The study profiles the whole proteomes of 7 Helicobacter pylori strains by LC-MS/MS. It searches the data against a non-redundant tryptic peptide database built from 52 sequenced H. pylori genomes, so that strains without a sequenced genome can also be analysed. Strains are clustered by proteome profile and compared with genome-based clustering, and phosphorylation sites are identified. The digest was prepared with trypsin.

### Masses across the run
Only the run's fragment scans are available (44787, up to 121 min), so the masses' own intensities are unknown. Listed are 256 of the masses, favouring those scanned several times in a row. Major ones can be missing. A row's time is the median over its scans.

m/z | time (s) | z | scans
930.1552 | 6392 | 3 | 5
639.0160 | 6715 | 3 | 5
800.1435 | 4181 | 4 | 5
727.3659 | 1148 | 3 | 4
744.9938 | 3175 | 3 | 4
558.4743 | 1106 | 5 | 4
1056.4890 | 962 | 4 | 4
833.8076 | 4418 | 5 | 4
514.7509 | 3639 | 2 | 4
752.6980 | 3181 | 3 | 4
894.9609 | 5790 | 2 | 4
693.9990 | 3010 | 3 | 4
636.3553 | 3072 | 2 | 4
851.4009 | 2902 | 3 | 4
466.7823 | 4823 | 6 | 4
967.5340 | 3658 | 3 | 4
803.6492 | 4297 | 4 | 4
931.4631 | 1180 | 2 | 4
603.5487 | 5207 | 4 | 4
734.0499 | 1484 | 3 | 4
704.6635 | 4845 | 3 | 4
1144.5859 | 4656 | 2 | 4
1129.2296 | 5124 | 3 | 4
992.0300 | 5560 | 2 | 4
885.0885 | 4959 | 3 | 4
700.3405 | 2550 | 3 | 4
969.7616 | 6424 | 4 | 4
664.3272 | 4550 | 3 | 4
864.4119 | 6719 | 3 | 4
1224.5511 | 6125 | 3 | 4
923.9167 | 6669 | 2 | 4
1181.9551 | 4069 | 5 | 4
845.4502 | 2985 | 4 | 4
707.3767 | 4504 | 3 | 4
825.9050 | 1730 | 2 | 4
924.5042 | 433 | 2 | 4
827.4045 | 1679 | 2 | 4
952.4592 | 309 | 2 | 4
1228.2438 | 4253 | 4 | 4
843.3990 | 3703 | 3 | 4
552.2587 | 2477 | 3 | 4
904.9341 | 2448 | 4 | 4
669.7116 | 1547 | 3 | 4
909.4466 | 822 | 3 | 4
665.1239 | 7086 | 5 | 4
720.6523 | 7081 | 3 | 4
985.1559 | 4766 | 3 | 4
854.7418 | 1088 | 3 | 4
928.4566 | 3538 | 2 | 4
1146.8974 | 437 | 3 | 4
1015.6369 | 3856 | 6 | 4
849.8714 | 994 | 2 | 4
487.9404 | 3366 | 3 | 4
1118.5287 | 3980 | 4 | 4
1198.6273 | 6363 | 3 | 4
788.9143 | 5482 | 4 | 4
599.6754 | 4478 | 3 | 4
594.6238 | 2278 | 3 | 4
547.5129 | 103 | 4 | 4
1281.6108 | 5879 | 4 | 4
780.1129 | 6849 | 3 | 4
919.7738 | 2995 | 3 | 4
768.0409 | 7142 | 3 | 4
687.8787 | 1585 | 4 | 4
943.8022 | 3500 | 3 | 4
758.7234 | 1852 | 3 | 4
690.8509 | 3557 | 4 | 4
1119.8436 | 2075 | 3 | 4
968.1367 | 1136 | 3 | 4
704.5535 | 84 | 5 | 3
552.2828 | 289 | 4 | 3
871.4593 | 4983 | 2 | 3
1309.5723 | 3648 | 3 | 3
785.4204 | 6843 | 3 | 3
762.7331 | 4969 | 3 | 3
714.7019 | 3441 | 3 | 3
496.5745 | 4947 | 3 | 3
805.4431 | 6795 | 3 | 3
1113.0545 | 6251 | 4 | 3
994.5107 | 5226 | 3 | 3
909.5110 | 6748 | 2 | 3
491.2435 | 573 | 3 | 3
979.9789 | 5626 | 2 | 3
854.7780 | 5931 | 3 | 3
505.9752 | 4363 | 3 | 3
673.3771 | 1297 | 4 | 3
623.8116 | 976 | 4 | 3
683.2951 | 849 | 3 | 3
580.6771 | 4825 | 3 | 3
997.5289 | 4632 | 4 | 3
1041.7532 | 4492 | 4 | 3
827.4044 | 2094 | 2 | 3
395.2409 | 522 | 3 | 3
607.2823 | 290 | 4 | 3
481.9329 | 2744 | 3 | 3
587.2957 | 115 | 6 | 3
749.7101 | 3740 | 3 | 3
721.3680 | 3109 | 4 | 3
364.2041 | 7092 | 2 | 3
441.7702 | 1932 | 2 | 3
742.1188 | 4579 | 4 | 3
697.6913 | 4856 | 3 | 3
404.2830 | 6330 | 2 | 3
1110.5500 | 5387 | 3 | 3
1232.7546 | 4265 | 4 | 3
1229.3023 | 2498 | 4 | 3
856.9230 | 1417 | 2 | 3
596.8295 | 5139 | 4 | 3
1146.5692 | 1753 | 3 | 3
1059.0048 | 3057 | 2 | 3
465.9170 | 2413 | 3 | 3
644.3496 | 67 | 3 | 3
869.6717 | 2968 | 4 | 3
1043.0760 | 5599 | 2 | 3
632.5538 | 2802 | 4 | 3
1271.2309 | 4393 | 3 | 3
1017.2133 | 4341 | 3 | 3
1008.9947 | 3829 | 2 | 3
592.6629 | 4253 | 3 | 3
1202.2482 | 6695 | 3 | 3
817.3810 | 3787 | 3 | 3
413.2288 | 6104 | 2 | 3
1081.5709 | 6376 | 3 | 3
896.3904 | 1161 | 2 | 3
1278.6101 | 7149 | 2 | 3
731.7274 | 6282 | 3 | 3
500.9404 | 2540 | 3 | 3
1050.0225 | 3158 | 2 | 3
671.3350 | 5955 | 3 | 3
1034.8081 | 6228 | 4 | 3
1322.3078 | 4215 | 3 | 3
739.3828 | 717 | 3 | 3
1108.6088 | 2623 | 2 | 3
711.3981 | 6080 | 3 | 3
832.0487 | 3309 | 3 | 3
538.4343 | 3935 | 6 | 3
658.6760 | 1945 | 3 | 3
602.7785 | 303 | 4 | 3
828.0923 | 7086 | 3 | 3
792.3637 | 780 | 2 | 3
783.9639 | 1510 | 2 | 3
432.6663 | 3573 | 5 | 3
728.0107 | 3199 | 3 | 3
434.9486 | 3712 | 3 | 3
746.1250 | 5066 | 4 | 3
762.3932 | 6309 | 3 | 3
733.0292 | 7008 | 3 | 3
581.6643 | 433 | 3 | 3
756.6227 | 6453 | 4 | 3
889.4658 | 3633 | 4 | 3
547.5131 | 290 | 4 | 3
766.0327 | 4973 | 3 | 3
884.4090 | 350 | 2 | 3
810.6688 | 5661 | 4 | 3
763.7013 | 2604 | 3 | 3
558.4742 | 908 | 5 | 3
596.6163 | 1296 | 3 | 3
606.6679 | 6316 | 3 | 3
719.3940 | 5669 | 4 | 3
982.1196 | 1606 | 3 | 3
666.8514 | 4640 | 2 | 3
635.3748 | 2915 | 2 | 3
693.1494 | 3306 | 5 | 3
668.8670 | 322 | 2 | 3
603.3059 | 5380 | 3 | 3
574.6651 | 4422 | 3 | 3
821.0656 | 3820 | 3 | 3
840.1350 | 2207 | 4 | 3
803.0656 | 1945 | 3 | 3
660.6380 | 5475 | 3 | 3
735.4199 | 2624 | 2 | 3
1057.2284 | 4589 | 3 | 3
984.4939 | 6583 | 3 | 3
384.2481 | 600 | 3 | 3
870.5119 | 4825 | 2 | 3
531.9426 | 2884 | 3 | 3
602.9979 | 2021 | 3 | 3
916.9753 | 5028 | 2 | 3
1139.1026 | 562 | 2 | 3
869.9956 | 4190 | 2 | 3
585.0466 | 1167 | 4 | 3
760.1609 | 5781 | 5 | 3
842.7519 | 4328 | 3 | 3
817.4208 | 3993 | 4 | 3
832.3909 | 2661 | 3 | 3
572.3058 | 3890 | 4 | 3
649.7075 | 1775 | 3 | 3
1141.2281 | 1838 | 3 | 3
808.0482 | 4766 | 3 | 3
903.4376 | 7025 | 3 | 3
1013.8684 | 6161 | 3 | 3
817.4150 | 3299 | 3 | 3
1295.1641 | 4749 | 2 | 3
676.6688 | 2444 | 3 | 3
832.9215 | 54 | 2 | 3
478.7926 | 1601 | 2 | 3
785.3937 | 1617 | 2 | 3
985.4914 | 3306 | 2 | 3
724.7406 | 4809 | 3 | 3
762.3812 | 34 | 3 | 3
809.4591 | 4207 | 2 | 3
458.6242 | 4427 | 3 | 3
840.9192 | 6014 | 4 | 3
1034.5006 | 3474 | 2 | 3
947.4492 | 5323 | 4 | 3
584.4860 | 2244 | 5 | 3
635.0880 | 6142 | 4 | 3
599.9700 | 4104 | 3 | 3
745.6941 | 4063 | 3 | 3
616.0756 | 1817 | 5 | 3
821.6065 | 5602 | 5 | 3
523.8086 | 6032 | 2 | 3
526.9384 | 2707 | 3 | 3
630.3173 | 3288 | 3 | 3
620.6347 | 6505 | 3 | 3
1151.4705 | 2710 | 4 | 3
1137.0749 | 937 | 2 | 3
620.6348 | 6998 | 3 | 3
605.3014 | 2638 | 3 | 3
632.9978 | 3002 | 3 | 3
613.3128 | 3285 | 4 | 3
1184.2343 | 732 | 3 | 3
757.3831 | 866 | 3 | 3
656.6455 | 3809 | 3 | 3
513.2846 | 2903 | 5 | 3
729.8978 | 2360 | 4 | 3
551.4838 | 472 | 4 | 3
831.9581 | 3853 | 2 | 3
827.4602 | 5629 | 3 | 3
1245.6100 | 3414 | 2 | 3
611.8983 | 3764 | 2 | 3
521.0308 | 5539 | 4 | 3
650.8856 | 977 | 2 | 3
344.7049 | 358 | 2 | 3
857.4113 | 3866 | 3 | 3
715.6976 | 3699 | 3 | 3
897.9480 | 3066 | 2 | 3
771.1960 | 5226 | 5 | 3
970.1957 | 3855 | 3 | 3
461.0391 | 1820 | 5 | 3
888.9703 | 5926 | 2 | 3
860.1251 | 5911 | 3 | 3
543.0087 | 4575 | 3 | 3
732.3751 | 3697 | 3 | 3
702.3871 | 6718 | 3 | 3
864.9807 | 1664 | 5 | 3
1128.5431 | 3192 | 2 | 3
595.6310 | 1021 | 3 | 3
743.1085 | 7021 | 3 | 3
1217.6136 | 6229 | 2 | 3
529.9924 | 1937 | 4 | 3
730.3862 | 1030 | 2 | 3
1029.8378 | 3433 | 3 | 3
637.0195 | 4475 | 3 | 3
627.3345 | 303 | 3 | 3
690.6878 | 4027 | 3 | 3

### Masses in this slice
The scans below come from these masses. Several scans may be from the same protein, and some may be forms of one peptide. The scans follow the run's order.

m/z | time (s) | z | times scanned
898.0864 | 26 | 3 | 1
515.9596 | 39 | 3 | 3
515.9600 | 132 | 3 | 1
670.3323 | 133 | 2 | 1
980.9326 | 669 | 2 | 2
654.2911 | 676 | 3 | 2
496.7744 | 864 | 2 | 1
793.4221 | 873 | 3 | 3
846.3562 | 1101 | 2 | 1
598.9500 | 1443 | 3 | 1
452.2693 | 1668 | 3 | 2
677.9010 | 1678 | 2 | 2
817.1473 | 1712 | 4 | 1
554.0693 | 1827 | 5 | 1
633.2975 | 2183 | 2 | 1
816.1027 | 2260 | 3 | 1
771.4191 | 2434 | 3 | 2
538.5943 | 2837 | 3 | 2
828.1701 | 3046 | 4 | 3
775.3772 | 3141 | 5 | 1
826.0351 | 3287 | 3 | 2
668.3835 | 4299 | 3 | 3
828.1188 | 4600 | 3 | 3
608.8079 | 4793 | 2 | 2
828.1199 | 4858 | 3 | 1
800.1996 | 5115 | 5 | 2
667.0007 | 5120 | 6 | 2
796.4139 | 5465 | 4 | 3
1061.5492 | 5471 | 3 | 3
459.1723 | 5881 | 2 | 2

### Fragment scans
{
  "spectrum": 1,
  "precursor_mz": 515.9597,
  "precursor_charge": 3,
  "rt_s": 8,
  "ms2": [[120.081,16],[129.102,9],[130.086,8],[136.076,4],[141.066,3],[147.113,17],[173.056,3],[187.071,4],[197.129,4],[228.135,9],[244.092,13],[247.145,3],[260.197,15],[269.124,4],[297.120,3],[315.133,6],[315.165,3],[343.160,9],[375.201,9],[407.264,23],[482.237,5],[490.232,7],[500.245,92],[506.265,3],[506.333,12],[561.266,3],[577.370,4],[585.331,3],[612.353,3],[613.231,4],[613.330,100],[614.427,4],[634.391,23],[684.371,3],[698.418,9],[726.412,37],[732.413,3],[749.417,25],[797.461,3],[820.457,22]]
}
Ranked matches:
1. ERVDILADGAVFIK (prob. 0.99)
Protein: ATP synthase epsilon chain (atpC, P56084)
Marked peaks:
ion	m/z
immonium F	120.081
y(1)-H2O	129.102
y(1)-NH3	130.086
y(1)	147.113
int DG	173.056
int AD	187.071
int GAV	228.135
int ADG	244.092
int VF	247.145
y(2)	260.197
b(2)-NH3	269.124
int DGAV	343.160
int GAVF	375.201
y(3)	407.264
b(4)-H2O	482.237
b(4)	500.245
y(4)	506.333
y(5)	577.370
a(5)	585.331
b(5)	613.330
y(6)	634.391
a(6)	698.418
b(6)	726.412
y(7)	749.417
y(8)	820.457

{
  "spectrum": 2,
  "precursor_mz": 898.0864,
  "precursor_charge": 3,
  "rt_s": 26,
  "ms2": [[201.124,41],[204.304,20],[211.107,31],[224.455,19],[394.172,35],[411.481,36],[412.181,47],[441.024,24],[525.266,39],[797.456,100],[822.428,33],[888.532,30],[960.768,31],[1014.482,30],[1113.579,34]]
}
Ranked matches:
1. LN(-nh3)SNIYNTGDC(cam)TGSVVGC(cam)PPGLTANK (prob. 0.30)
2. LNSN(-nh3)IYNTGDC(cam)TGSVVGC(cam)PPGLTANK (prob. 0.10)
3. anything else (prob. 0.60)
Protein: Hop family outer membrane protein HopE (hopE, A0A0L6D671), if the peptide is right
Marked peaks (first sequence):
ion	m/z
b(2)	211.107
b(4)-H2O	394.172
b(4)	412.181
b(5)	525.266
y(8)	797.456
y(11)	1113.579

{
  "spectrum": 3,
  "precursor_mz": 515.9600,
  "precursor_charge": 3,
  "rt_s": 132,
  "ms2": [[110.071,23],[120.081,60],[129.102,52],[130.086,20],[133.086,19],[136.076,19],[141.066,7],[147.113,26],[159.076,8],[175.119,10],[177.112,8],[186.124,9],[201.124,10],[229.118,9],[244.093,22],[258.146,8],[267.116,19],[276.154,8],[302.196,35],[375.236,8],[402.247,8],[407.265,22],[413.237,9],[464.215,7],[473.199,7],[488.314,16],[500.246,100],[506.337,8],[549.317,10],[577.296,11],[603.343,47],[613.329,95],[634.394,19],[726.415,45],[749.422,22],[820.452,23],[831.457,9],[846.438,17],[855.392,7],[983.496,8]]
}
Same precursor as scan 1, but 2 min later. The peaks in common include scan 1's b(5), b(6), y(1), y(3), y(4), y(6), y(7) and y(8).
Ranked matches:
1. ERVDILADGAVFIK (prob. 0.99)
Protein: ATP synthase epsilon chain (atpC, P56084)
Marked peaks:
ion	m/z
immonium F	120.081
y(1)-H2O	129.102
y(1)-NH3	130.086
y(1)	147.113
int DI-CO	201.124
int DI	229.118
int ADG	244.093
y(3)	407.265
int DILA	413.237
b(4)	500.246
y(4)	506.337
b(5)	613.329
y(6)	634.394
b(6)	726.415
y(7)	749.422
y(8)	820.452

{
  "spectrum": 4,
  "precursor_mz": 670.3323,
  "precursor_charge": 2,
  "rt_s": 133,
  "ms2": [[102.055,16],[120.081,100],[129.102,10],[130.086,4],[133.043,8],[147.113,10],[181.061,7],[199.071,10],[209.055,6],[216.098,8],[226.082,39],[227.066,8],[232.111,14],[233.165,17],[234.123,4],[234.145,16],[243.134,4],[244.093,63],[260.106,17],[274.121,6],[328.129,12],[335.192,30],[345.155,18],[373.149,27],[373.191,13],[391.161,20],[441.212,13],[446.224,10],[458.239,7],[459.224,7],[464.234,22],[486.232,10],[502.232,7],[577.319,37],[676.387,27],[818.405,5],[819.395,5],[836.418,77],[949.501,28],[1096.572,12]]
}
Ranked matches:
1. ENFIC(cam)VLETSK (prob. 0.99)
Protein: Ferric uptake regulation protein (fur, O25671)
Marked peaks:
ion	m/z
a(1)	102.055
immonium F	120.081
y(1)-H2O	129.102
y(1)-NH3	130.086
immonium C(cam)	133.043
y(1)	147.113
a(2)	216.098
b(2)-H2O	226.082
b(2)-NH3	227.066
int C(cam)V-CO	232.111
y(2)	234.145
int LE	243.134
b(2)	244.093
int C(cam)V	260.106
int IC(cam)	274.121
y(3)	335.192
b(3)-H2O	373.149
int IC(cam)V	373.191
b(3)	391.161
y(4)-H2O	446.224
y(4)	464.234
b(4)-H2O	486.232
int C(cam)VLE	502.232
y(5)	577.319
y(6)	676.387
y(7)-H2O	818.405
y(7)-NH3	819.395
y(7)	836.418
y(8)	949.501
y(9)	1096.572

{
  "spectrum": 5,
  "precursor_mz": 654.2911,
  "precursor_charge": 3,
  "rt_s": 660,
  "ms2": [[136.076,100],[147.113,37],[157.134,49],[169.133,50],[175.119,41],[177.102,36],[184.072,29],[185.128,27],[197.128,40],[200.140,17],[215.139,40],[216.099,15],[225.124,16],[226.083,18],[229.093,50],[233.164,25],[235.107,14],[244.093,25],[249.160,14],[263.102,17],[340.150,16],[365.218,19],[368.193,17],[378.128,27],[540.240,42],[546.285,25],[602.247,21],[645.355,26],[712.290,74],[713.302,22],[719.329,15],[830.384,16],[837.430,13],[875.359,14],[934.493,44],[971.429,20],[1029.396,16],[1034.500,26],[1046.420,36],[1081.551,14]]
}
Ranked matches:
1. ELDFDVPVGNYGDSYDR (prob. 0.90)
Protein: NADH-quinone oxidoreductase subunit D (nuoD, Q9ZJW4)
Marked peaks:
ion	m/z
immonium Y	136.076
y(1)	175.119
a(2)	215.139
b(2)-H2O	225.124
b(3)-H2O	340.150
int PVGN	368.193
int DFD	378.128
y(4)	540.240
b(5)-H2O	602.247
y(6)	712.290
b(6)	719.329
y(7)	875.359
y(9)-NH3	1029.396
y(9)	1046.420

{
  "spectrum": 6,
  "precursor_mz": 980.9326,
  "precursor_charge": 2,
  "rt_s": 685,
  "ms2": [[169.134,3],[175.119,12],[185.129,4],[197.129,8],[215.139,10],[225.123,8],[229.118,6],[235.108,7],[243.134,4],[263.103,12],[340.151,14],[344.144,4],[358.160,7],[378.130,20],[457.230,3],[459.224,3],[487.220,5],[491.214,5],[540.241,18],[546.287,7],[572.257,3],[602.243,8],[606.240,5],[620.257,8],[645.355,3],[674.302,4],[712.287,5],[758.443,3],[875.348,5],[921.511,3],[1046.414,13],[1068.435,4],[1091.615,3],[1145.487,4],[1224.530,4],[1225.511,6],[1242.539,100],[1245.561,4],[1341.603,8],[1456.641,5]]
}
The same neutral mass as scan 5, at another charge and at about the same time. The peaks in common include scan 5's y(1), y(4), y(6), y(7) and y(9).
Ranked matches:
1. ELDFDVPVGNYGDSYDR (prob. 0.99)
Protein: NADH-quinone oxidoreductase subunit D (nuoD, Q9ZJW4)
Marked peaks:
ion	m/z
int VP-CO	169.134
y(1)	175.119
int VP	197.129
a(2)	215.139
b(2)-H2O	225.123
int LD	229.118
int DF-CO	235.108
b(2)	243.134
int DF	263.103
b(3)-H2O	340.151
b(3)	358.160
int DFD	378.130
int FDVP	459.224
b(4)-H2O	487.220
int LDFD	491.214
y(4)	540.241
b(5)-H2O	602.243
b(5)	620.257
y(6)	712.287
y(7)	875.348
y(9)	1046.414
y(10)	1145.487
y(11)-H2O	1224.530
y(11)-NH3	1225.511
y(11)	1242.539
y(12)	1341.603
y(13)	1456.641

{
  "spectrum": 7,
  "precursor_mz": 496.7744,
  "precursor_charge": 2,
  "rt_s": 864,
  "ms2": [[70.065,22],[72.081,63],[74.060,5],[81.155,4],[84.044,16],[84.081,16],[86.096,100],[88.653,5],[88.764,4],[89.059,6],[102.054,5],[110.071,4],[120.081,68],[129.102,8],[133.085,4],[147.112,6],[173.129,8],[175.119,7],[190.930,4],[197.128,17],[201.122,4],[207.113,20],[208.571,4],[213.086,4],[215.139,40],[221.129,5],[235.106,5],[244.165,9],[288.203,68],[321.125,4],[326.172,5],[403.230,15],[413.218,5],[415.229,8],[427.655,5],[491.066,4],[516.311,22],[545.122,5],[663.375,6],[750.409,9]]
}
Ranked matches:
1. ELSFLDIR (prob. 0.99)
Protein: Holo-[acyl-carrier-protein] synthase (acpS, A0ABD4B592)
Marked peaks:
ion	m/z
immonium E-H2O	84.044
immonium L/I	86.096
a(1)	102.054
immonium F	120.081
int LS-CO	173.129
y(1)	175.119
int LS	201.122
int SF-CO	207.113
a(2)	215.139
int SF	235.106
y(2)	288.203
y(3)	403.230
y(4)	516.311
y(5)	663.375
y(6)	750.409

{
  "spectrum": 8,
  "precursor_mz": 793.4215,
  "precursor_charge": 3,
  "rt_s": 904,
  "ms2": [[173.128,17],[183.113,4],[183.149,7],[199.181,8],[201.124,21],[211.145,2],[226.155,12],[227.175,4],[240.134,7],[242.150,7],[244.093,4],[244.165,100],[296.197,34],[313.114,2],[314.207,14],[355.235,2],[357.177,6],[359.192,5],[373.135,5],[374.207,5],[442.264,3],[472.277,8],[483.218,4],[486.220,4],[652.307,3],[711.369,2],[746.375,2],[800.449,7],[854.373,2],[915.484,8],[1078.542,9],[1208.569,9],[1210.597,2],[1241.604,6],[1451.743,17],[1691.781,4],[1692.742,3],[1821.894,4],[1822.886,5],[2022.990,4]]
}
Ranked matches:
1. ISILQDEKPIYYDNTILDPK (prob. 0.99)
Protein: Urease accessory protein UreH (ureH, Q09067)
Marked peaks:
ion	m/z
a(2)	173.128
b(2)-H2O	183.113
int PI-CO	183.149
int IL-CO	199.181
b(2)	201.124
int PI	211.145
y(2)-H2O	226.155
int IL	227.175
int LQ	242.150
int QD	244.093
y(2)	244.165
b(3)-H2O	296.197
b(3)	314.207
int ILQ	355.235
int LQD	357.177
y(3)	359.192
int QDE	373.135
int PIY	374.207
int SILQ	442.264
y(4)	472.277
int LQDE	486.220
y(7)	800.449
y(8)	915.484
y(9)	1078.542
y(10)	1241.604
y(12)	1451.743

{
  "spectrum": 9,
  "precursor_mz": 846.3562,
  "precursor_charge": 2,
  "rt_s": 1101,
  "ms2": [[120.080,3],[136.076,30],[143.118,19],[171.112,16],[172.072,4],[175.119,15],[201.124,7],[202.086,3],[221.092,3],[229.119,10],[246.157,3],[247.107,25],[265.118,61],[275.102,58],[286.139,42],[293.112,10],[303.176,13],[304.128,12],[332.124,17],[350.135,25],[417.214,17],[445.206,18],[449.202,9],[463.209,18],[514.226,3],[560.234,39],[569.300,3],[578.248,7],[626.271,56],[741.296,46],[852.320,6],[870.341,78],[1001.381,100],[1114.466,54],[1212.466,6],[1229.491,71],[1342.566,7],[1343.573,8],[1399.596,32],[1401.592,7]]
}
Ranked matches:
1. EYGLDLMEDYC(cam)GAR (prob. 0.99)
Protein: NADH-quinone oxidoreductase subunit D (nuoD, Q9ZJW4)
Marked peaks:
ion	m/z
immonium Y	136.076
int GL-CO	143.118
int GL	171.112
y(1)	175.119
int LD-CO	201.124
int YG	221.092
int LD	229.119
y(2)	246.157
a(2)	265.118
b(2)-H2O	275.102
int GLD	286.139
b(2)	293.112
y(3)	303.176
b(3)-H2O	332.124
b(3)	350.135
b(4)-H2O	445.206
int YGLD	449.202
y(4)	463.209
b(5)-H2O	560.234
b(5)	578.248
y(5)	626.271
y(6)	741.296
y(7)-H2O	852.320
y(7)	870.341
y(8)	1001.381
y(9)	1114.466
y(10)-NH3	1212.466
b(10)	1229.491
y(11)	1342.566
y(11) 13C	1343.573
y(12)	1399.596

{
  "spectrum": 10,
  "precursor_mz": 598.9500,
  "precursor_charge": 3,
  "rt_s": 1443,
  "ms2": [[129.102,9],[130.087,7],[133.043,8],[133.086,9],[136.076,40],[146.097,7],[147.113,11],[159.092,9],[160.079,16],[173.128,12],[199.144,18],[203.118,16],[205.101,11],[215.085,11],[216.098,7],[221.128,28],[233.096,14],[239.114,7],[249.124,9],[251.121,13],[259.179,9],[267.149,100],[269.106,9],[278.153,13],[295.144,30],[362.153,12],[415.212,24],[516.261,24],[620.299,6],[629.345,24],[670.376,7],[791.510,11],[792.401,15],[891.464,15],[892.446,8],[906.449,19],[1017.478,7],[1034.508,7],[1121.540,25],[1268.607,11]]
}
Ranked matches:
1. FFMTFSQNYLTHMK (prob. 0.99)
Protein: Saccharopine dehydrogenase family protein (F7218_02925, A0A0M0MVJ3)
Marked peaks:
ion	m/z
y(1)-H2O	129.102
y(1)-NH3	130.087
immonium Y	136.076
y(1)	147.113
int MT-CO	205.101
int MT-H2O	215.085
int SQ	216.098
int TF-CO	221.128
int MT	233.096
int TH	239.114
int TF	249.124
a(2)	267.149
int HM	269.106
y(2)	278.153
b(2)	295.144
y(3)	415.212
y(4)	516.261
y(5)	629.345
y(6)	792.401
y(7)	906.449
y(8)-NH3	1017.478
y(8)	1034.508
y(9)	1121.540
y(10)	1268.607

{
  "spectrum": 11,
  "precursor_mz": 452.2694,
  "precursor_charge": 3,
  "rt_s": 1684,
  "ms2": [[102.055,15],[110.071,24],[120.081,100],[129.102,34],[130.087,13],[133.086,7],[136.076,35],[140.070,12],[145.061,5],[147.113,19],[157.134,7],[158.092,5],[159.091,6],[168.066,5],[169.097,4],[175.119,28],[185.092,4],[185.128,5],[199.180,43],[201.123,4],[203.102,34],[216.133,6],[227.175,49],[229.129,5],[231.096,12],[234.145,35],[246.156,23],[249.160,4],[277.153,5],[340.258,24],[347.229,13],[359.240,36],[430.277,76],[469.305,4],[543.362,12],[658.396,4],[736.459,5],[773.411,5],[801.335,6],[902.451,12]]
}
Ranked matches:
1. ILIIEDDLALAR (prob. 0.99)
Protein: OriC activity response regulator (HK440_03015, A0A2T6NZ40)
Marked peaks:
ion	m/z
immonium E	102.055
int LA-CO	157.134
y(1)-NH3	158.092
y(1)	175.119
int LA	185.128
a(2)	199.180
b(2)	227.175
y(2)-NH3	229.129
y(2)	246.156
b(3)	340.258
y(3)	359.240
y(4)	430.277
int LIIE	469.305
y(5)	543.362
y(7)	773.411
y(8)	902.451

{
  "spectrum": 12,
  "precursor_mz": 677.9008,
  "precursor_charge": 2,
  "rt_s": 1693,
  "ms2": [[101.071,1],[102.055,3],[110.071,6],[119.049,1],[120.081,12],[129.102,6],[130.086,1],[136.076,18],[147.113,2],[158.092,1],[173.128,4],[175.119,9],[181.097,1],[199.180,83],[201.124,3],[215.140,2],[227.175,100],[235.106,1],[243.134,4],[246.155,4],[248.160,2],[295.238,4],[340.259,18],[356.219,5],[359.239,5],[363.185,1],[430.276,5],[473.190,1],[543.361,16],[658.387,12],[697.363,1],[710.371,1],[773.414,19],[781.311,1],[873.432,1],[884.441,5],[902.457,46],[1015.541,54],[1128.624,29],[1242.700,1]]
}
The same neutral mass as scan 11, in a different charge state and at about the same time. Recurring here: that scan's b(3), y(1), y(2), y(3), y(4), y(5), y(7) and y(8).
Ranked matches:
1. ILIIEDDLALAR (prob. 0.99)
Protein: OriC activity response regulator (HK440_03015, A0A2T6NZ40)
Marked peaks:
ion	m/z
immonium E	102.055
y(1)-NH3	158.092
y(1)	175.119
a(2)	199.180
int IE-CO	215.140
b(2)	227.175
int IE	243.134
y(2)	246.155
b(3)	340.259
int IIE	356.219
y(3)	359.239
y(4)	430.276
int IEDD	473.190
y(5)	543.361
y(6)	658.387
y(7)	773.414
y(8)-H2O	884.441
y(8)	902.457
y(9)	1015.541
y(10)	1128.624

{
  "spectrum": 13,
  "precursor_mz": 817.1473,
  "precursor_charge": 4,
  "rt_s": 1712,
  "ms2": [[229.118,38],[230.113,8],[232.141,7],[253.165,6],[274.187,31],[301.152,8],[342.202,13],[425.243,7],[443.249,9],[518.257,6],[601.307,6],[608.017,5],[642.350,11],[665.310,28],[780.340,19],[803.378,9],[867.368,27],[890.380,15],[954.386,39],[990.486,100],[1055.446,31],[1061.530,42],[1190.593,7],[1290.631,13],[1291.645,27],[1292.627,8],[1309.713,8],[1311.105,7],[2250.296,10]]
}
Ranked matches: unknown

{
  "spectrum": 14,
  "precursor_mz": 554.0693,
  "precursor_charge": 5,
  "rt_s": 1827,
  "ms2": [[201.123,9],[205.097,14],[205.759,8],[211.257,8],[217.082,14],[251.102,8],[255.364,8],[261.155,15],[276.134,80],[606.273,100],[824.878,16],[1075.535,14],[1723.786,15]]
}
Ranked matches:
1. SISHNLHDLGHFC(cam)EIISSISEENK (prob. 0.60)
2. anything else (prob. 0.40)
Protein: OriC activity response regulator (HK440_03015, A0A2T6NZ40), if the peptide is right
Marked peaks:
ion	m/z
b(2)	201.123
int SE	217.082
y(2)	261.155
y(5)	606.273

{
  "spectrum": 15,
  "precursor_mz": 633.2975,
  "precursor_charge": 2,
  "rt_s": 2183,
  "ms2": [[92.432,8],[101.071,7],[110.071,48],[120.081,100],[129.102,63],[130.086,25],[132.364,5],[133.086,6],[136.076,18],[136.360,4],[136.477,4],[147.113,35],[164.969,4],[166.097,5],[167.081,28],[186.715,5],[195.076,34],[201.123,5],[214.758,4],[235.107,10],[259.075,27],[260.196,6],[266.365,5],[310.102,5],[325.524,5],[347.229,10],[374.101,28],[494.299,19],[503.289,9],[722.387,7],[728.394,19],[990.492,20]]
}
Ranked matches:
1. QM(ox)DFSFFSLK (prob. 0.99)
Protein: OriC activity response regulator (HK440_03015, A0A2T6NZ40)
Marked peaks:
ion	m/z
a(1)	101.071
immonium F	120.081
y(1)-H2O	129.102
y(1)-NH3	130.086
y(1)	147.113
int SL	201.123
int FS	235.107
b(2)-NH3	259.075
y(2)	260.196
y(3)	347.229
b(3)-NH3	374.101
y(4)	494.299
y(6)	728.394
y(8)	990.492

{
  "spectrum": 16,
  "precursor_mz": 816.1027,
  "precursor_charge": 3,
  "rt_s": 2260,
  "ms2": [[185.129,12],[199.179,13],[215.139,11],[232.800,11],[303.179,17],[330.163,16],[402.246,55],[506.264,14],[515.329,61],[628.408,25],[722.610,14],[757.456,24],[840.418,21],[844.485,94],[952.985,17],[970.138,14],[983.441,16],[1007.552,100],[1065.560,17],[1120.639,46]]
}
Ranked matches:
1. GNTTISLHSSSQLLYSEIIVAGR (prob. 0.90)
Protein: a variant or close relative of Urease accessory protein UreH (ureH, Q09067)
Marked peaks:
ion	m/z
int TI	215.139
y(3)	303.179
int SEI	330.163
y(4)	402.246
y(5)	515.329
y(6)	628.408
y(7)	757.456
y(8)	844.485
y(9)	1007.552
y(10)	1120.639

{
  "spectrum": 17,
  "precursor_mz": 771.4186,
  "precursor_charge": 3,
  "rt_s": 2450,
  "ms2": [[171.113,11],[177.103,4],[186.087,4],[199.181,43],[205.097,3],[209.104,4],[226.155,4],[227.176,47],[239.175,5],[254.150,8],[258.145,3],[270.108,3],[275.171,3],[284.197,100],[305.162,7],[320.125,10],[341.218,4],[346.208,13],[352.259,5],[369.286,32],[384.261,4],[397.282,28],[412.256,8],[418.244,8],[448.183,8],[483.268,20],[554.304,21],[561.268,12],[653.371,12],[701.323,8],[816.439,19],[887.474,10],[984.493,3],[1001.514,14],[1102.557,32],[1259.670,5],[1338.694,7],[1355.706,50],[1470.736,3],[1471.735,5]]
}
Ranked matches:
1. ILGILGAGFDPGVTNAYVAHAQK (prob. 0.99)
Protein: Saccharopine dehydrogenase family protein (F7218_02925, A0A0M0MVJ3)
Marked peaks:
ion	m/z
int LG	171.113
int GF-CO	177.103
int NA	186.087
a(2)	199.181
int GF	205.097
int AH	209.104
b(2)	227.176
int PGV	254.150
y(2)-NH3	258.145
int DPG	270.108
y(2)	275.171
b(3)	284.197
int GFD	320.125
int GILG	341.218
y(3)	346.208
a(4)	369.286
b(4)	397.282
y(4)	483.268
y(5)	554.304
y(6)	653.371
y(7)	816.439
y(8)	887.474
y(9)-NH3	984.493
y(9)	1001.514
y(10)	1102.557
y(13)-NH3	1338.694
y(13)	1355.706
y(14)	1470.736
y(14) 13C	1471.735

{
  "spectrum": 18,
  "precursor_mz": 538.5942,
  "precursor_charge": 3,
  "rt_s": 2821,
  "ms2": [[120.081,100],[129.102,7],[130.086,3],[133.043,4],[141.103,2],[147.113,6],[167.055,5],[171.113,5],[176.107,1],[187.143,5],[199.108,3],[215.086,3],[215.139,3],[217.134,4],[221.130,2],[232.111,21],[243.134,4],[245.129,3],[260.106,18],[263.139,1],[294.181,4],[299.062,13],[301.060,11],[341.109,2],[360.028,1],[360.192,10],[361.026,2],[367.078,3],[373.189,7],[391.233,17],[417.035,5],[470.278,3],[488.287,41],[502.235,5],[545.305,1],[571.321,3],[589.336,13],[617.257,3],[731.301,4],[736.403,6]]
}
Ranked matches:
1. C(cam)VIEDNFFTPPFK (prob. 0.99)
Protein: Urease accessory protein UreH (ureH, Q09067)
Marked peaks:
ion	m/z
immonium F	120.081
y(1)-H2O	129.102
y(1)-NH3	130.086
a(1)	133.043
y(1)	147.113
int TP-CO	171.113
int TP	199.108
int IE-CO	215.139
int PF-CO	217.134
a(2)	232.111
int IE	243.134
int PF	245.129
b(2)	260.106
y(2)	294.181
y(6)-NH3++	360.192
b(3)	373.189
y(3)	391.233
y(4)-H2O	470.278
y(4)	488.287
b(4)	502.235
y(5)-H2O	571.321
y(5)	589.336
b(5)	617.257
b(6)	731.301
y(6)	736.403

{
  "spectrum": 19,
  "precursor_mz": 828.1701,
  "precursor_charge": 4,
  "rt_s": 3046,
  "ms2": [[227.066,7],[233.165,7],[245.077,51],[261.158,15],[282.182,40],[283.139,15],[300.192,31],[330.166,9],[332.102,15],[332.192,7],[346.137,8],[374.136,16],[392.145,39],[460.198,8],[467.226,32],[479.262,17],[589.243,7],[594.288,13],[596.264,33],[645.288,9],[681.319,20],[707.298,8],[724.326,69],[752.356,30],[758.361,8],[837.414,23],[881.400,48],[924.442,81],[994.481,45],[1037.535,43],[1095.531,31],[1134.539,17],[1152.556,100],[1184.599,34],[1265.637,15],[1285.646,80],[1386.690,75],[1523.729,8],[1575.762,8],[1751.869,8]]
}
Ranked matches:
1. IVSIEC(cam)GNKPLSLFNNHTTFLSIQEYER (prob. 0.90)
Protein: OriC activity response regulator (HK440_03015, A0A2T6NZ40)
Marked peaks:
ion	m/z
b(3)-H2O	282.182
b(3)	300.192
int SIE	330.166
int C(cam)GN	332.102
int C(cam)GNK	460.198
y(3)	467.226
y(4)	596.264
y(5)-NH3	707.298
y(5)	724.326
y(6)	837.414
y(7)	924.442
y(8)	1037.535
y(9)	1184.599
y(10)	1285.646
y(11)	1386.690

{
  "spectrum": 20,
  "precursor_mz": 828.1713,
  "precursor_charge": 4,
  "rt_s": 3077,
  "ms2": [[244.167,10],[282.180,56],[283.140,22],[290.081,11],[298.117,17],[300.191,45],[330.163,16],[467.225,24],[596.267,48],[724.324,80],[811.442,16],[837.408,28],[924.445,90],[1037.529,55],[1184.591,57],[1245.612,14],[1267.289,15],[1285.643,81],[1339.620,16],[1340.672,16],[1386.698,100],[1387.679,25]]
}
Same precursor as scan 19. Recurring here: scan 19's y(4), y(5), y(6), y(7), y(8), y(9), y(10) and y(11).
Ranked matches:
1. IVSIEC(cam)GNKPLSLFNNHTTFLSIQEYER (prob. 0.90)
Protein: OriC activity response regulator (HK440_03015, A0A2T6NZ40)
Marked peaks:
ion	m/z
b(3)-H2O	282.180
int EC(cam)	290.081
b(3)	300.191
int SIE	330.163
y(3)	467.225
y(4)	596.267
y(5)	724.324
y(6)	837.408
y(7)	924.445
y(8)	1037.529
y(9)	1184.591
y(10)	1285.643
y(11)	1386.698

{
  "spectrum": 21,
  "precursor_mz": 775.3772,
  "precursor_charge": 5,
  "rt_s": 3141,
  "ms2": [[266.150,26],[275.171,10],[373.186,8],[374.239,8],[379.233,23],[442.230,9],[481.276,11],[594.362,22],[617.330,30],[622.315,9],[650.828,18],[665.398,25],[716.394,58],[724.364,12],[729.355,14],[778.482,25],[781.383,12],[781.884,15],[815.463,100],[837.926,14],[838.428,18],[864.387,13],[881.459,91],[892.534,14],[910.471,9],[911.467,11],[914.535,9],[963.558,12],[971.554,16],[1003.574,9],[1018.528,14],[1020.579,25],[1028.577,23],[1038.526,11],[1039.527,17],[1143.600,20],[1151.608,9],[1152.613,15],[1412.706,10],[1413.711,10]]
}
Ranked matches:
1. LNPQFENIIFEHDDNQMILNFGPQHPSSHGQLR (prob. 0.90)
Protein: NADH-quinone oxidoreductase subunit D (nuoD, Q9ZJW4)
Marked peaks:
ion	m/z
int PQF	373.186
y(11)++	622.315
y(12)++	650.828
y(13)++	724.364
b(6)	729.355
y(14)++	781.383
y(14)++ 13C	781.884
y(15)++	837.926
y(15)++ 13C	838.428
y(8)	881.459

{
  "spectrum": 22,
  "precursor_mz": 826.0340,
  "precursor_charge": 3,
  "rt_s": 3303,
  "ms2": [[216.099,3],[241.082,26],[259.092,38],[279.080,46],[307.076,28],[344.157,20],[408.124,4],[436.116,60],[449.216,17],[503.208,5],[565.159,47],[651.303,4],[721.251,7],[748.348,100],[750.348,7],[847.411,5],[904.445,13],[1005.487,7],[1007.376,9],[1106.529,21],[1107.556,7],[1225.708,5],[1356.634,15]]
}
Ranked matches:
1. C(pyrocam)YEEVGSQAISYTTGVPAMC(cam)AAK (prob. 0.75)
2. anything else (prob. 0.25)
Protein: Saccharopine dehydrogenase family protein (F7218_02925, A0A0M0MVJ3), if the peptide is right
Marked peaks:
ion	m/z
int SQ	216.099
int EE-H2O	241.082
int EE	259.092
a(2)	279.080
b(2)	307.076
int GSQA	344.157
a(3)	408.124
b(3)	436.116
y(4)	449.216
b(4)	565.159
y(6)	651.303
b(6)	721.251
y(7)	748.348
y(8)	847.411
y(9)	904.445
y(10)	1005.487
b(9)	1007.376
y(11)	1106.529
y(13)	1356.634

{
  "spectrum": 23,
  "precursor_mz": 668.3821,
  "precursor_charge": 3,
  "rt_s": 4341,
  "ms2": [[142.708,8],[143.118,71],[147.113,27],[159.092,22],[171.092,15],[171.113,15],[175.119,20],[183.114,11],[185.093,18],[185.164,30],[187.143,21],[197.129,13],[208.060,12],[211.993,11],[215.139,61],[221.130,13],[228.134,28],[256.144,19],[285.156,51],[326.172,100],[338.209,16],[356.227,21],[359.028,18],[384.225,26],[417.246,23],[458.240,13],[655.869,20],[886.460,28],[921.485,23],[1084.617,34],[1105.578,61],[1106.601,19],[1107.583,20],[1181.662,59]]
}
Ranked matches:
1. (cam)-IGGVPLDLPPNWLEGLKK (prob. 0.40)
2. anything else (prob. 0.60)
Protein: NADH-quinone oxidoreductase subunit D (nuoD, Q9ZJW4), if the peptide is right
Marked peaks:
ion	m/z
a(1)	143.118
y(1)	147.113
immonium W	159.092
b(1)	171.113
b(2)	228.134
b(3)	285.156
int PLD	326.172
a(4)	356.227
b(4)	384.225
y(9)	1084.617
y(10)	1181.662

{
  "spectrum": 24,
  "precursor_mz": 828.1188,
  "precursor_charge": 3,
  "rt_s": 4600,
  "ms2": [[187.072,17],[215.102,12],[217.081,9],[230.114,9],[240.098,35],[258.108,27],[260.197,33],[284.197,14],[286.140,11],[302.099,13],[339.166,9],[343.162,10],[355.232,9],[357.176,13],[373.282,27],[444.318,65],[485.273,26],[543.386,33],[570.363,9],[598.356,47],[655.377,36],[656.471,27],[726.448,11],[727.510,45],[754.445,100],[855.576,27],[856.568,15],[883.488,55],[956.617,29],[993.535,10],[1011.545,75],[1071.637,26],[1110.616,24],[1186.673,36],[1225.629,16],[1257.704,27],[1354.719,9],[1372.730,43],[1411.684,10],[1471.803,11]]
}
Ranked matches:
1. KGLGEIGVEQVDADDTQALVALIK (prob. 0.99)
Protein: Saccharopine dehydrogenase family protein (F7218_02925, A0A0M0MVJ3)
Marked peaks:
ion	m/z
int GE	187.072
int VD	215.102
int DT	217.081
int TQ	230.114
int EQ-H2O	240.098
int EQ	258.108
y(2)	260.197
int ALV	284.197
int GVE	286.140
int DAD	302.099
int VEQ-H2O	339.166
int QVD	343.162
int ALVA	355.232
int VEQ	357.176
y(3)	373.282
y(4)	444.318
b(5)	485.273
y(5)	543.386
a(6)	570.363
b(6)	598.356
b(7)	655.377
y(6)	656.471
a(8)	726.448
y(7)	727.510
b(8)	754.445
b(9)	883.488
y(9)	956.617
b(10)-H2O	993.535
b(10)	1011.545
y(10)	1071.637
b(11)	1110.616
y(11)	1186.673
y(12)	1257.704
y(13)-H2O	1354.719
y(13)	1372.730
y(14)	1471.803

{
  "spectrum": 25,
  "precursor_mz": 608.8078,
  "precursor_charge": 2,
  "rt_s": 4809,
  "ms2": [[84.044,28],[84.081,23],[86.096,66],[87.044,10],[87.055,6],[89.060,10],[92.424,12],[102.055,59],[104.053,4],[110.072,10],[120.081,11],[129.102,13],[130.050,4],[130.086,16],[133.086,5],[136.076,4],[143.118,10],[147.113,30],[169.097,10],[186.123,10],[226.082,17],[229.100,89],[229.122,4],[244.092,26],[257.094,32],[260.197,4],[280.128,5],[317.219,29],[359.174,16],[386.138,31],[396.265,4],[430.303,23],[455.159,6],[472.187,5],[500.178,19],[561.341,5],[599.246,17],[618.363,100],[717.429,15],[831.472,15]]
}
Ranked matches:
1. C(pyrocam)LENVGMLGIK (prob. 0.75)
2. anything else (prob. 0.25)
Protein: Saccharopine dehydrogenase family protein (F7218_02925, A0A0M0MVJ3), if the peptide is right
Marked peaks:
ion	m/z
immonium E-H2O	84.044
immonium K-NH3	84.081
immonium L/I	86.096
immonium N	87.055
immonium E	102.055
immonium M	104.053
y(1)-H2O	129.102
y(1)-NH3	130.086
y(1)	147.113
int EN-H2O	226.082
a(2)	229.100
int EN	244.092
b(2)	257.094
y(2)	260.197
y(3)	317.219
int GMLG	359.174
b(3)	386.138
y(4)	430.303
a(4)	472.187
b(4)	500.178
y(5)	561.341
b(5)	599.246
y(6)	618.363
y(7)	717.429
y(8)	831.472

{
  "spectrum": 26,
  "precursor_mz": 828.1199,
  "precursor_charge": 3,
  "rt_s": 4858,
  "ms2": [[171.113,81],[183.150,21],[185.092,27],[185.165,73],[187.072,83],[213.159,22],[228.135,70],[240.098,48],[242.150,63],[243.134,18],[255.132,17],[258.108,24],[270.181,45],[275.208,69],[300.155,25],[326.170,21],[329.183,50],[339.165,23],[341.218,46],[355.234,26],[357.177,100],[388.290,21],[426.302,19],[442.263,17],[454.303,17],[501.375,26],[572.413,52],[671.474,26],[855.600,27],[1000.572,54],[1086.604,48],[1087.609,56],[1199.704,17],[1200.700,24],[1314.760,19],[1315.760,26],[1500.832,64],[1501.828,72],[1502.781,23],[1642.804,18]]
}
Ranked matches:
1. GLGEIGVEQVDADDTQALVALIKK (prob. 0.90)
Protein: Saccharopine dehydrogenase family protein (F7218_02925, A0A0M0MVJ3)
Marked peaks:
ion	m/z
b(2)	171.113
b(3)	228.135
int IGV	270.181
y(2)	275.208
int LGE	300.155
a(4)	329.183
b(4)-H2O	339.165
int ALVA	355.234
b(4)	357.177
y(3)	388.290
y(4)	501.375
y(5)	572.413
y(8)	855.600
y(12)	1314.760
y(12) 13C	1315.760
y(14)	1500.832
y(14) 13C	1501.828

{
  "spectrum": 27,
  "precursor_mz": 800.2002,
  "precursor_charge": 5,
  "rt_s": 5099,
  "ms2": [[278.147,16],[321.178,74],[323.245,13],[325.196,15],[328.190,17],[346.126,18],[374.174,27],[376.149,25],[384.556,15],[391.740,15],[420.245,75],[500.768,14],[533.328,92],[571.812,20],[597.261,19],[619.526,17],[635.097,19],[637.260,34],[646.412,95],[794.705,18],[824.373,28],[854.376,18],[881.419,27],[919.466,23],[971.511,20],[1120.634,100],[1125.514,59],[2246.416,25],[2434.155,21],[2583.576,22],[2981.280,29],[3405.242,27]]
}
Ranked matches:
1. SISHNLHDLGHFC(cam)EIISSISEENKEPYDVILVSSK (prob. 0.60)
2. anything else (prob. 0.40)
Protein: OriC activity response regulator (HK440_03015, A0A2T6NZ40), if the peptide is right
Marked peaks:
ion	m/z
y(3)	321.178
int SEE	346.126
int PYD	376.149
y(4)	420.245
y(5)	533.328
y(6)	646.412
b(14)++	824.373
y(10)	1120.634

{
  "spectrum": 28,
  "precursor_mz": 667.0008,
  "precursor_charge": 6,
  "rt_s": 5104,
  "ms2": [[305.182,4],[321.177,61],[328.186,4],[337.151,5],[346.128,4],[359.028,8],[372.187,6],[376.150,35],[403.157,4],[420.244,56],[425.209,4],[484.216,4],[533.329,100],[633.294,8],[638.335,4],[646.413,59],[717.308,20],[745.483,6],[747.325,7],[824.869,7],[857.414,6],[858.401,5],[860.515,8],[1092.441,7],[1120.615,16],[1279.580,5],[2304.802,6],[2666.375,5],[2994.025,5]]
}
Ranked matches:
1. SISHNLHDLGHFC(cam)EIISSISEENKEPYDVILVSSK (prob. 0.60)
2. anything else (prob. 0.40)
Protein: OriC activity response regulator (HK440_03015, A0A2T6NZ40), if the peptide is right
Marked peaks:
ion	m/z
y(3)	321.177
int DVI	328.186
int ENK	372.187
int PYD	376.150
y(4)	420.244
b(4)	425.209
y(5)	533.329
y(6)	646.413
y(7)	745.483
y(8)	860.515
y(10)	1120.615

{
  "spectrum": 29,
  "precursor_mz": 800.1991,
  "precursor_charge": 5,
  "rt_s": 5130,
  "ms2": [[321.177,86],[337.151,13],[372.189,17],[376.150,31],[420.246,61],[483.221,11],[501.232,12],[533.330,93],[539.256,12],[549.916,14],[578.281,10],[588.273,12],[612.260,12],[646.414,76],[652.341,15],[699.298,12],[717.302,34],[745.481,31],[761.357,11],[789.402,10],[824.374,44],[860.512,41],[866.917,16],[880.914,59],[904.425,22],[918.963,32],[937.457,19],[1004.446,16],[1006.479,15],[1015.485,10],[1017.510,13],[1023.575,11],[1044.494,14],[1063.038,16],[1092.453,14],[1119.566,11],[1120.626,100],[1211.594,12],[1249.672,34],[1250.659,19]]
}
Ranked matches:
1. SISHNLHDLGHFC(cam)EIISSISEENKEPYDVILVSSK (prob. 0.99)
Protein: OriC activity response regulator (HK440_03015, A0A2T6NZ40)
Marked peaks:
ion	m/z
y(3)	321.177
int ENK	372.189
int PYD	376.150
y(4)	420.246
int EENK	501.232
y(5)	533.330
b(5)	539.256
b(14)+++	549.916
y(6)	646.414
b(6)	652.341
y(7)	745.481
b(7)	789.402
b(14)++	824.374
y(8)	860.512
b(15)++	880.914
b(8)	904.425
y(16)++	918.963
b(16)++	937.457
b(18)-H2O++	1015.485
b(9)	1017.510
y(9)	1023.575
y(10)	1120.626
b(11)	1211.594
y(11)	1249.672

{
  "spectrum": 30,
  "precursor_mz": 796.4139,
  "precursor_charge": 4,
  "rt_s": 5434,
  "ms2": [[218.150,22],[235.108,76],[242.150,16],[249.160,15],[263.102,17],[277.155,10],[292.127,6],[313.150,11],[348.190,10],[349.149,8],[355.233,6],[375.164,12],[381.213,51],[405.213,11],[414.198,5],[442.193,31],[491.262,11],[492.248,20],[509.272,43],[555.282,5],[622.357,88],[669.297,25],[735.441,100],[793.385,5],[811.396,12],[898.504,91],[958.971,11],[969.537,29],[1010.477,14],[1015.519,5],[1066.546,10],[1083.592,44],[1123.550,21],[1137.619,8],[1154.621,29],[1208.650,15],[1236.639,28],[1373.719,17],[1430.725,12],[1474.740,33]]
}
Ranked matches:
1. DFSYRPPFIIHTPSQELANAYLLQYAK (prob. 0.99)
Protein: OriC activity response regulator (HK440_03015, A0A2T6NZ40)
Marked peaks:
ion	m/z
y(2)	218.150
a(2)	235.108
int LQ	242.150
int YL-CO	249.160
b(2)	263.102
int YL	277.155
int QY	292.127
int PSQ	313.150
int AYL	348.190
int NAY	349.149
int LLQ	355.233
b(6)-NH3++	375.164
y(3)	381.213
int LQY	405.213
int TPSQ	414.198
int PSQE	442.193
y(4)-H2O	491.262
b(12)+++	492.248
y(4)	509.272
y(5)	622.357
b(5)	669.297
y(6)	735.441
y(7)	898.504
y(8)	969.537
b(8)	1010.477
y(9)-NH3	1066.546
y(9)	1083.592
b(9)	1123.550
y(10)	1154.621
a(10)	1208.650
b(10)	1236.639
b(12)	1474.740

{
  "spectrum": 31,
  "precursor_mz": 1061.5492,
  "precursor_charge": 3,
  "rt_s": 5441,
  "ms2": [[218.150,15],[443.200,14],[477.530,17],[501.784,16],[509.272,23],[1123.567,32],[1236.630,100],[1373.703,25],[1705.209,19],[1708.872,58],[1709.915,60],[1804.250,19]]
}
Same neutral mass as scan 30, at another charge and at about the same time. Shared peaks include scan 30's b(9), b(10), y(2) and y(4).
Ranked matches:
1. DFSYRPPFIIHTPSQELANAYLLQYAK (prob. 0.60)
2. anything else (prob. 0.40)
Protein: OriC activity response regulator (HK440_03015, A0A2T6NZ40), if the peptide is right
Marked peaks:
ion	m/z
y(2)	218.150
y(4)	509.272
b(9)	1123.567
b(10)	1236.630
b(11)	1373.703
y(15)	1708.872

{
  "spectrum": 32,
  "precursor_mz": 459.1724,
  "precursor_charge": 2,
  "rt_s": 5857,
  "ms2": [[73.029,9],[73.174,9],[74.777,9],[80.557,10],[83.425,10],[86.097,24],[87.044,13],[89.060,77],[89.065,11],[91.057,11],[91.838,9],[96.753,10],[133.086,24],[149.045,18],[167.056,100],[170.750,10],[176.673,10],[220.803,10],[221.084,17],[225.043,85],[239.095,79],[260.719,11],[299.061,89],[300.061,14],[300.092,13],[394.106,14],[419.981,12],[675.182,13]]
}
Ranked matches: not identified

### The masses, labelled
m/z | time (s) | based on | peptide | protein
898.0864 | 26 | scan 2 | LN(-nh3)SNIYNTGDC(cam)TGSVVGC(cam)PPGLTANK (only a guess) | hopE, if the peptide is right
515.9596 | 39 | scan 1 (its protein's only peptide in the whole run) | ERVDILADGAVFIK | atpC (rests on one peptide)
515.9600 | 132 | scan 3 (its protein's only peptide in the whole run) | ERVDILADGAVFIK | atpC (rests on one peptide)
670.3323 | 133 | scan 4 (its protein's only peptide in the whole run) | ENFIC(cam)VLETSK | fur (rests on one peptide)
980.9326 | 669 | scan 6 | ELDFDVPVGNYGDSYDR | nuoD
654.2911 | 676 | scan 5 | ELDFDVPVGNYGDSYDR | nuoD
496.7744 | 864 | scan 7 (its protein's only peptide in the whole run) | ELSFLDIR | acpS (rests on one peptide)
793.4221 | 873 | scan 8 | ISILQDEKPIYYDNTILDPK | ureH
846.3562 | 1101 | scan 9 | EYGLDLMEDYC(cam)GAR | nuoD
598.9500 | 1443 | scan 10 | FFMTFSQNYLTHMK | Saccharopine dehydrogenase family protein (A0A0M0MVJ3)
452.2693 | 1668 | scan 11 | ILIIEDDLALAR | OriC activity response regulator (A0A2T6NZ40)
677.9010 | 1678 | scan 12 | ILIIEDDLALAR | OriC activity response regulator (A0A2T6NZ40)
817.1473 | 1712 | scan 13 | unassigned | -
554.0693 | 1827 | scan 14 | SISHNLHDLGHFC(cam)EIISSISEENK (uncertain) | OriC activity response regulator (A0A2T6NZ40), if the peptide is right
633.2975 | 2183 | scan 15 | QM(ox)DFSFFSLK | OriC activity response regulator (A0A2T6NZ40)
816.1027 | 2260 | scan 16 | GNTTISLHSSSQLLYSEIIVAGR | a variant or close relative of ureH
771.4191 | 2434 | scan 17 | ILGILGAGFDPGVTNAYVAHAQK | Saccharopine dehydrogenase family protein (A0A0M0MVJ3)
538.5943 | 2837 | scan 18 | C(cam)VIEDNFFTPPFK | ureH
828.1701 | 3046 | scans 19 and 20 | IVSIEC(cam)GNKPLSLFNNHTTFLSIQEYER | OriC activity response regulator (A0A2T6NZ40)
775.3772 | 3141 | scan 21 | LNPQFENIIFEHDDNQMILNFGPQHPSSHGQLR | nuoD
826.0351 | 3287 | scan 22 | C(pyrocam)YEEVGSQAISYTTGVPAMC(cam)AAK (uncertain) | Saccharopine dehydrogenase family protein (A0A0M0MVJ3), if the peptide is right
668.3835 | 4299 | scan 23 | (cam)-IGGVPLDLPPNWLEGLKK (only a guess) | nuoD, if the peptide is right
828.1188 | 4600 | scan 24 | KGLGEIGVEQVDADDTQALVALIK | Saccharopine dehydrogenase family protein (A0A0M0MVJ3)
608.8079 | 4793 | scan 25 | C(pyrocam)LENVGMLGIK (uncertain) | Saccharopine dehydrogenase family protein (A0A0M0MVJ3), if the peptide is right
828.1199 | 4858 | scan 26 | GLGEIGVEQVDADDTQALVALIKK | Saccharopine dehydrogenase family protein (A0A0M0MVJ3)
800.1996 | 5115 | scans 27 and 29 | SISHNLHDLGHFC(cam)EIISSISEENKEPYDVILVSSK | OriC activity response regulator (A0A2T6NZ40)
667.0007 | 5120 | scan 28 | SISHNLHDLGHFC(cam)EIISSISEENKEPYDVILVSSK (uncertain) | OriC activity response regulator (A0A2T6NZ40), if the peptide is right
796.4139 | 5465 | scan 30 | DFSYRPPFIIHTPSQELANAYLLQYAK | OriC activity response regulator (A0A2T6NZ40)
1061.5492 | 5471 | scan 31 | DFSYRPPFIIHTPSQELANAYLLQYAK (uncertain) | OriC activity response regulator (A0A2T6NZ40), if the peptide is right
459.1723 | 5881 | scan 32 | unassigned | -

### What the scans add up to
- Scans 5, 6, 9 and 21: 3 peptides of NADH-quinone oxidoreductase subunit D (nuoD, Q9ZJW4). These scans cover residues 8-40, 152-165 and 257-273 of its 409 residues. Scan 23 may belong here too.
- Scans 8, 16 and 18: 3 peptides of Urease accessory protein UreH (ureH, Q09067) or of its close relatives.
- Scans 10, 17, 24 and 26: 4 peptides of Saccharopine dehydrogenase family protein (F7218_02925, A0A0M0MVJ3). These scans cover residues 50-74, 134-156 and 249-262 of its 399 residues. Scans 22 and 25 may belong here too.
- Scans 11, 12, 15, 19, 20, 29 and 30: 5 peptides of OriC activity response regulator (HK440_03015, A0A2T6NZ40). These scans cover residues 3-49, 137-163, 166-175 and 233-260 of its 298 residues. Scans 14, 27, 28 and 31 may belong here too.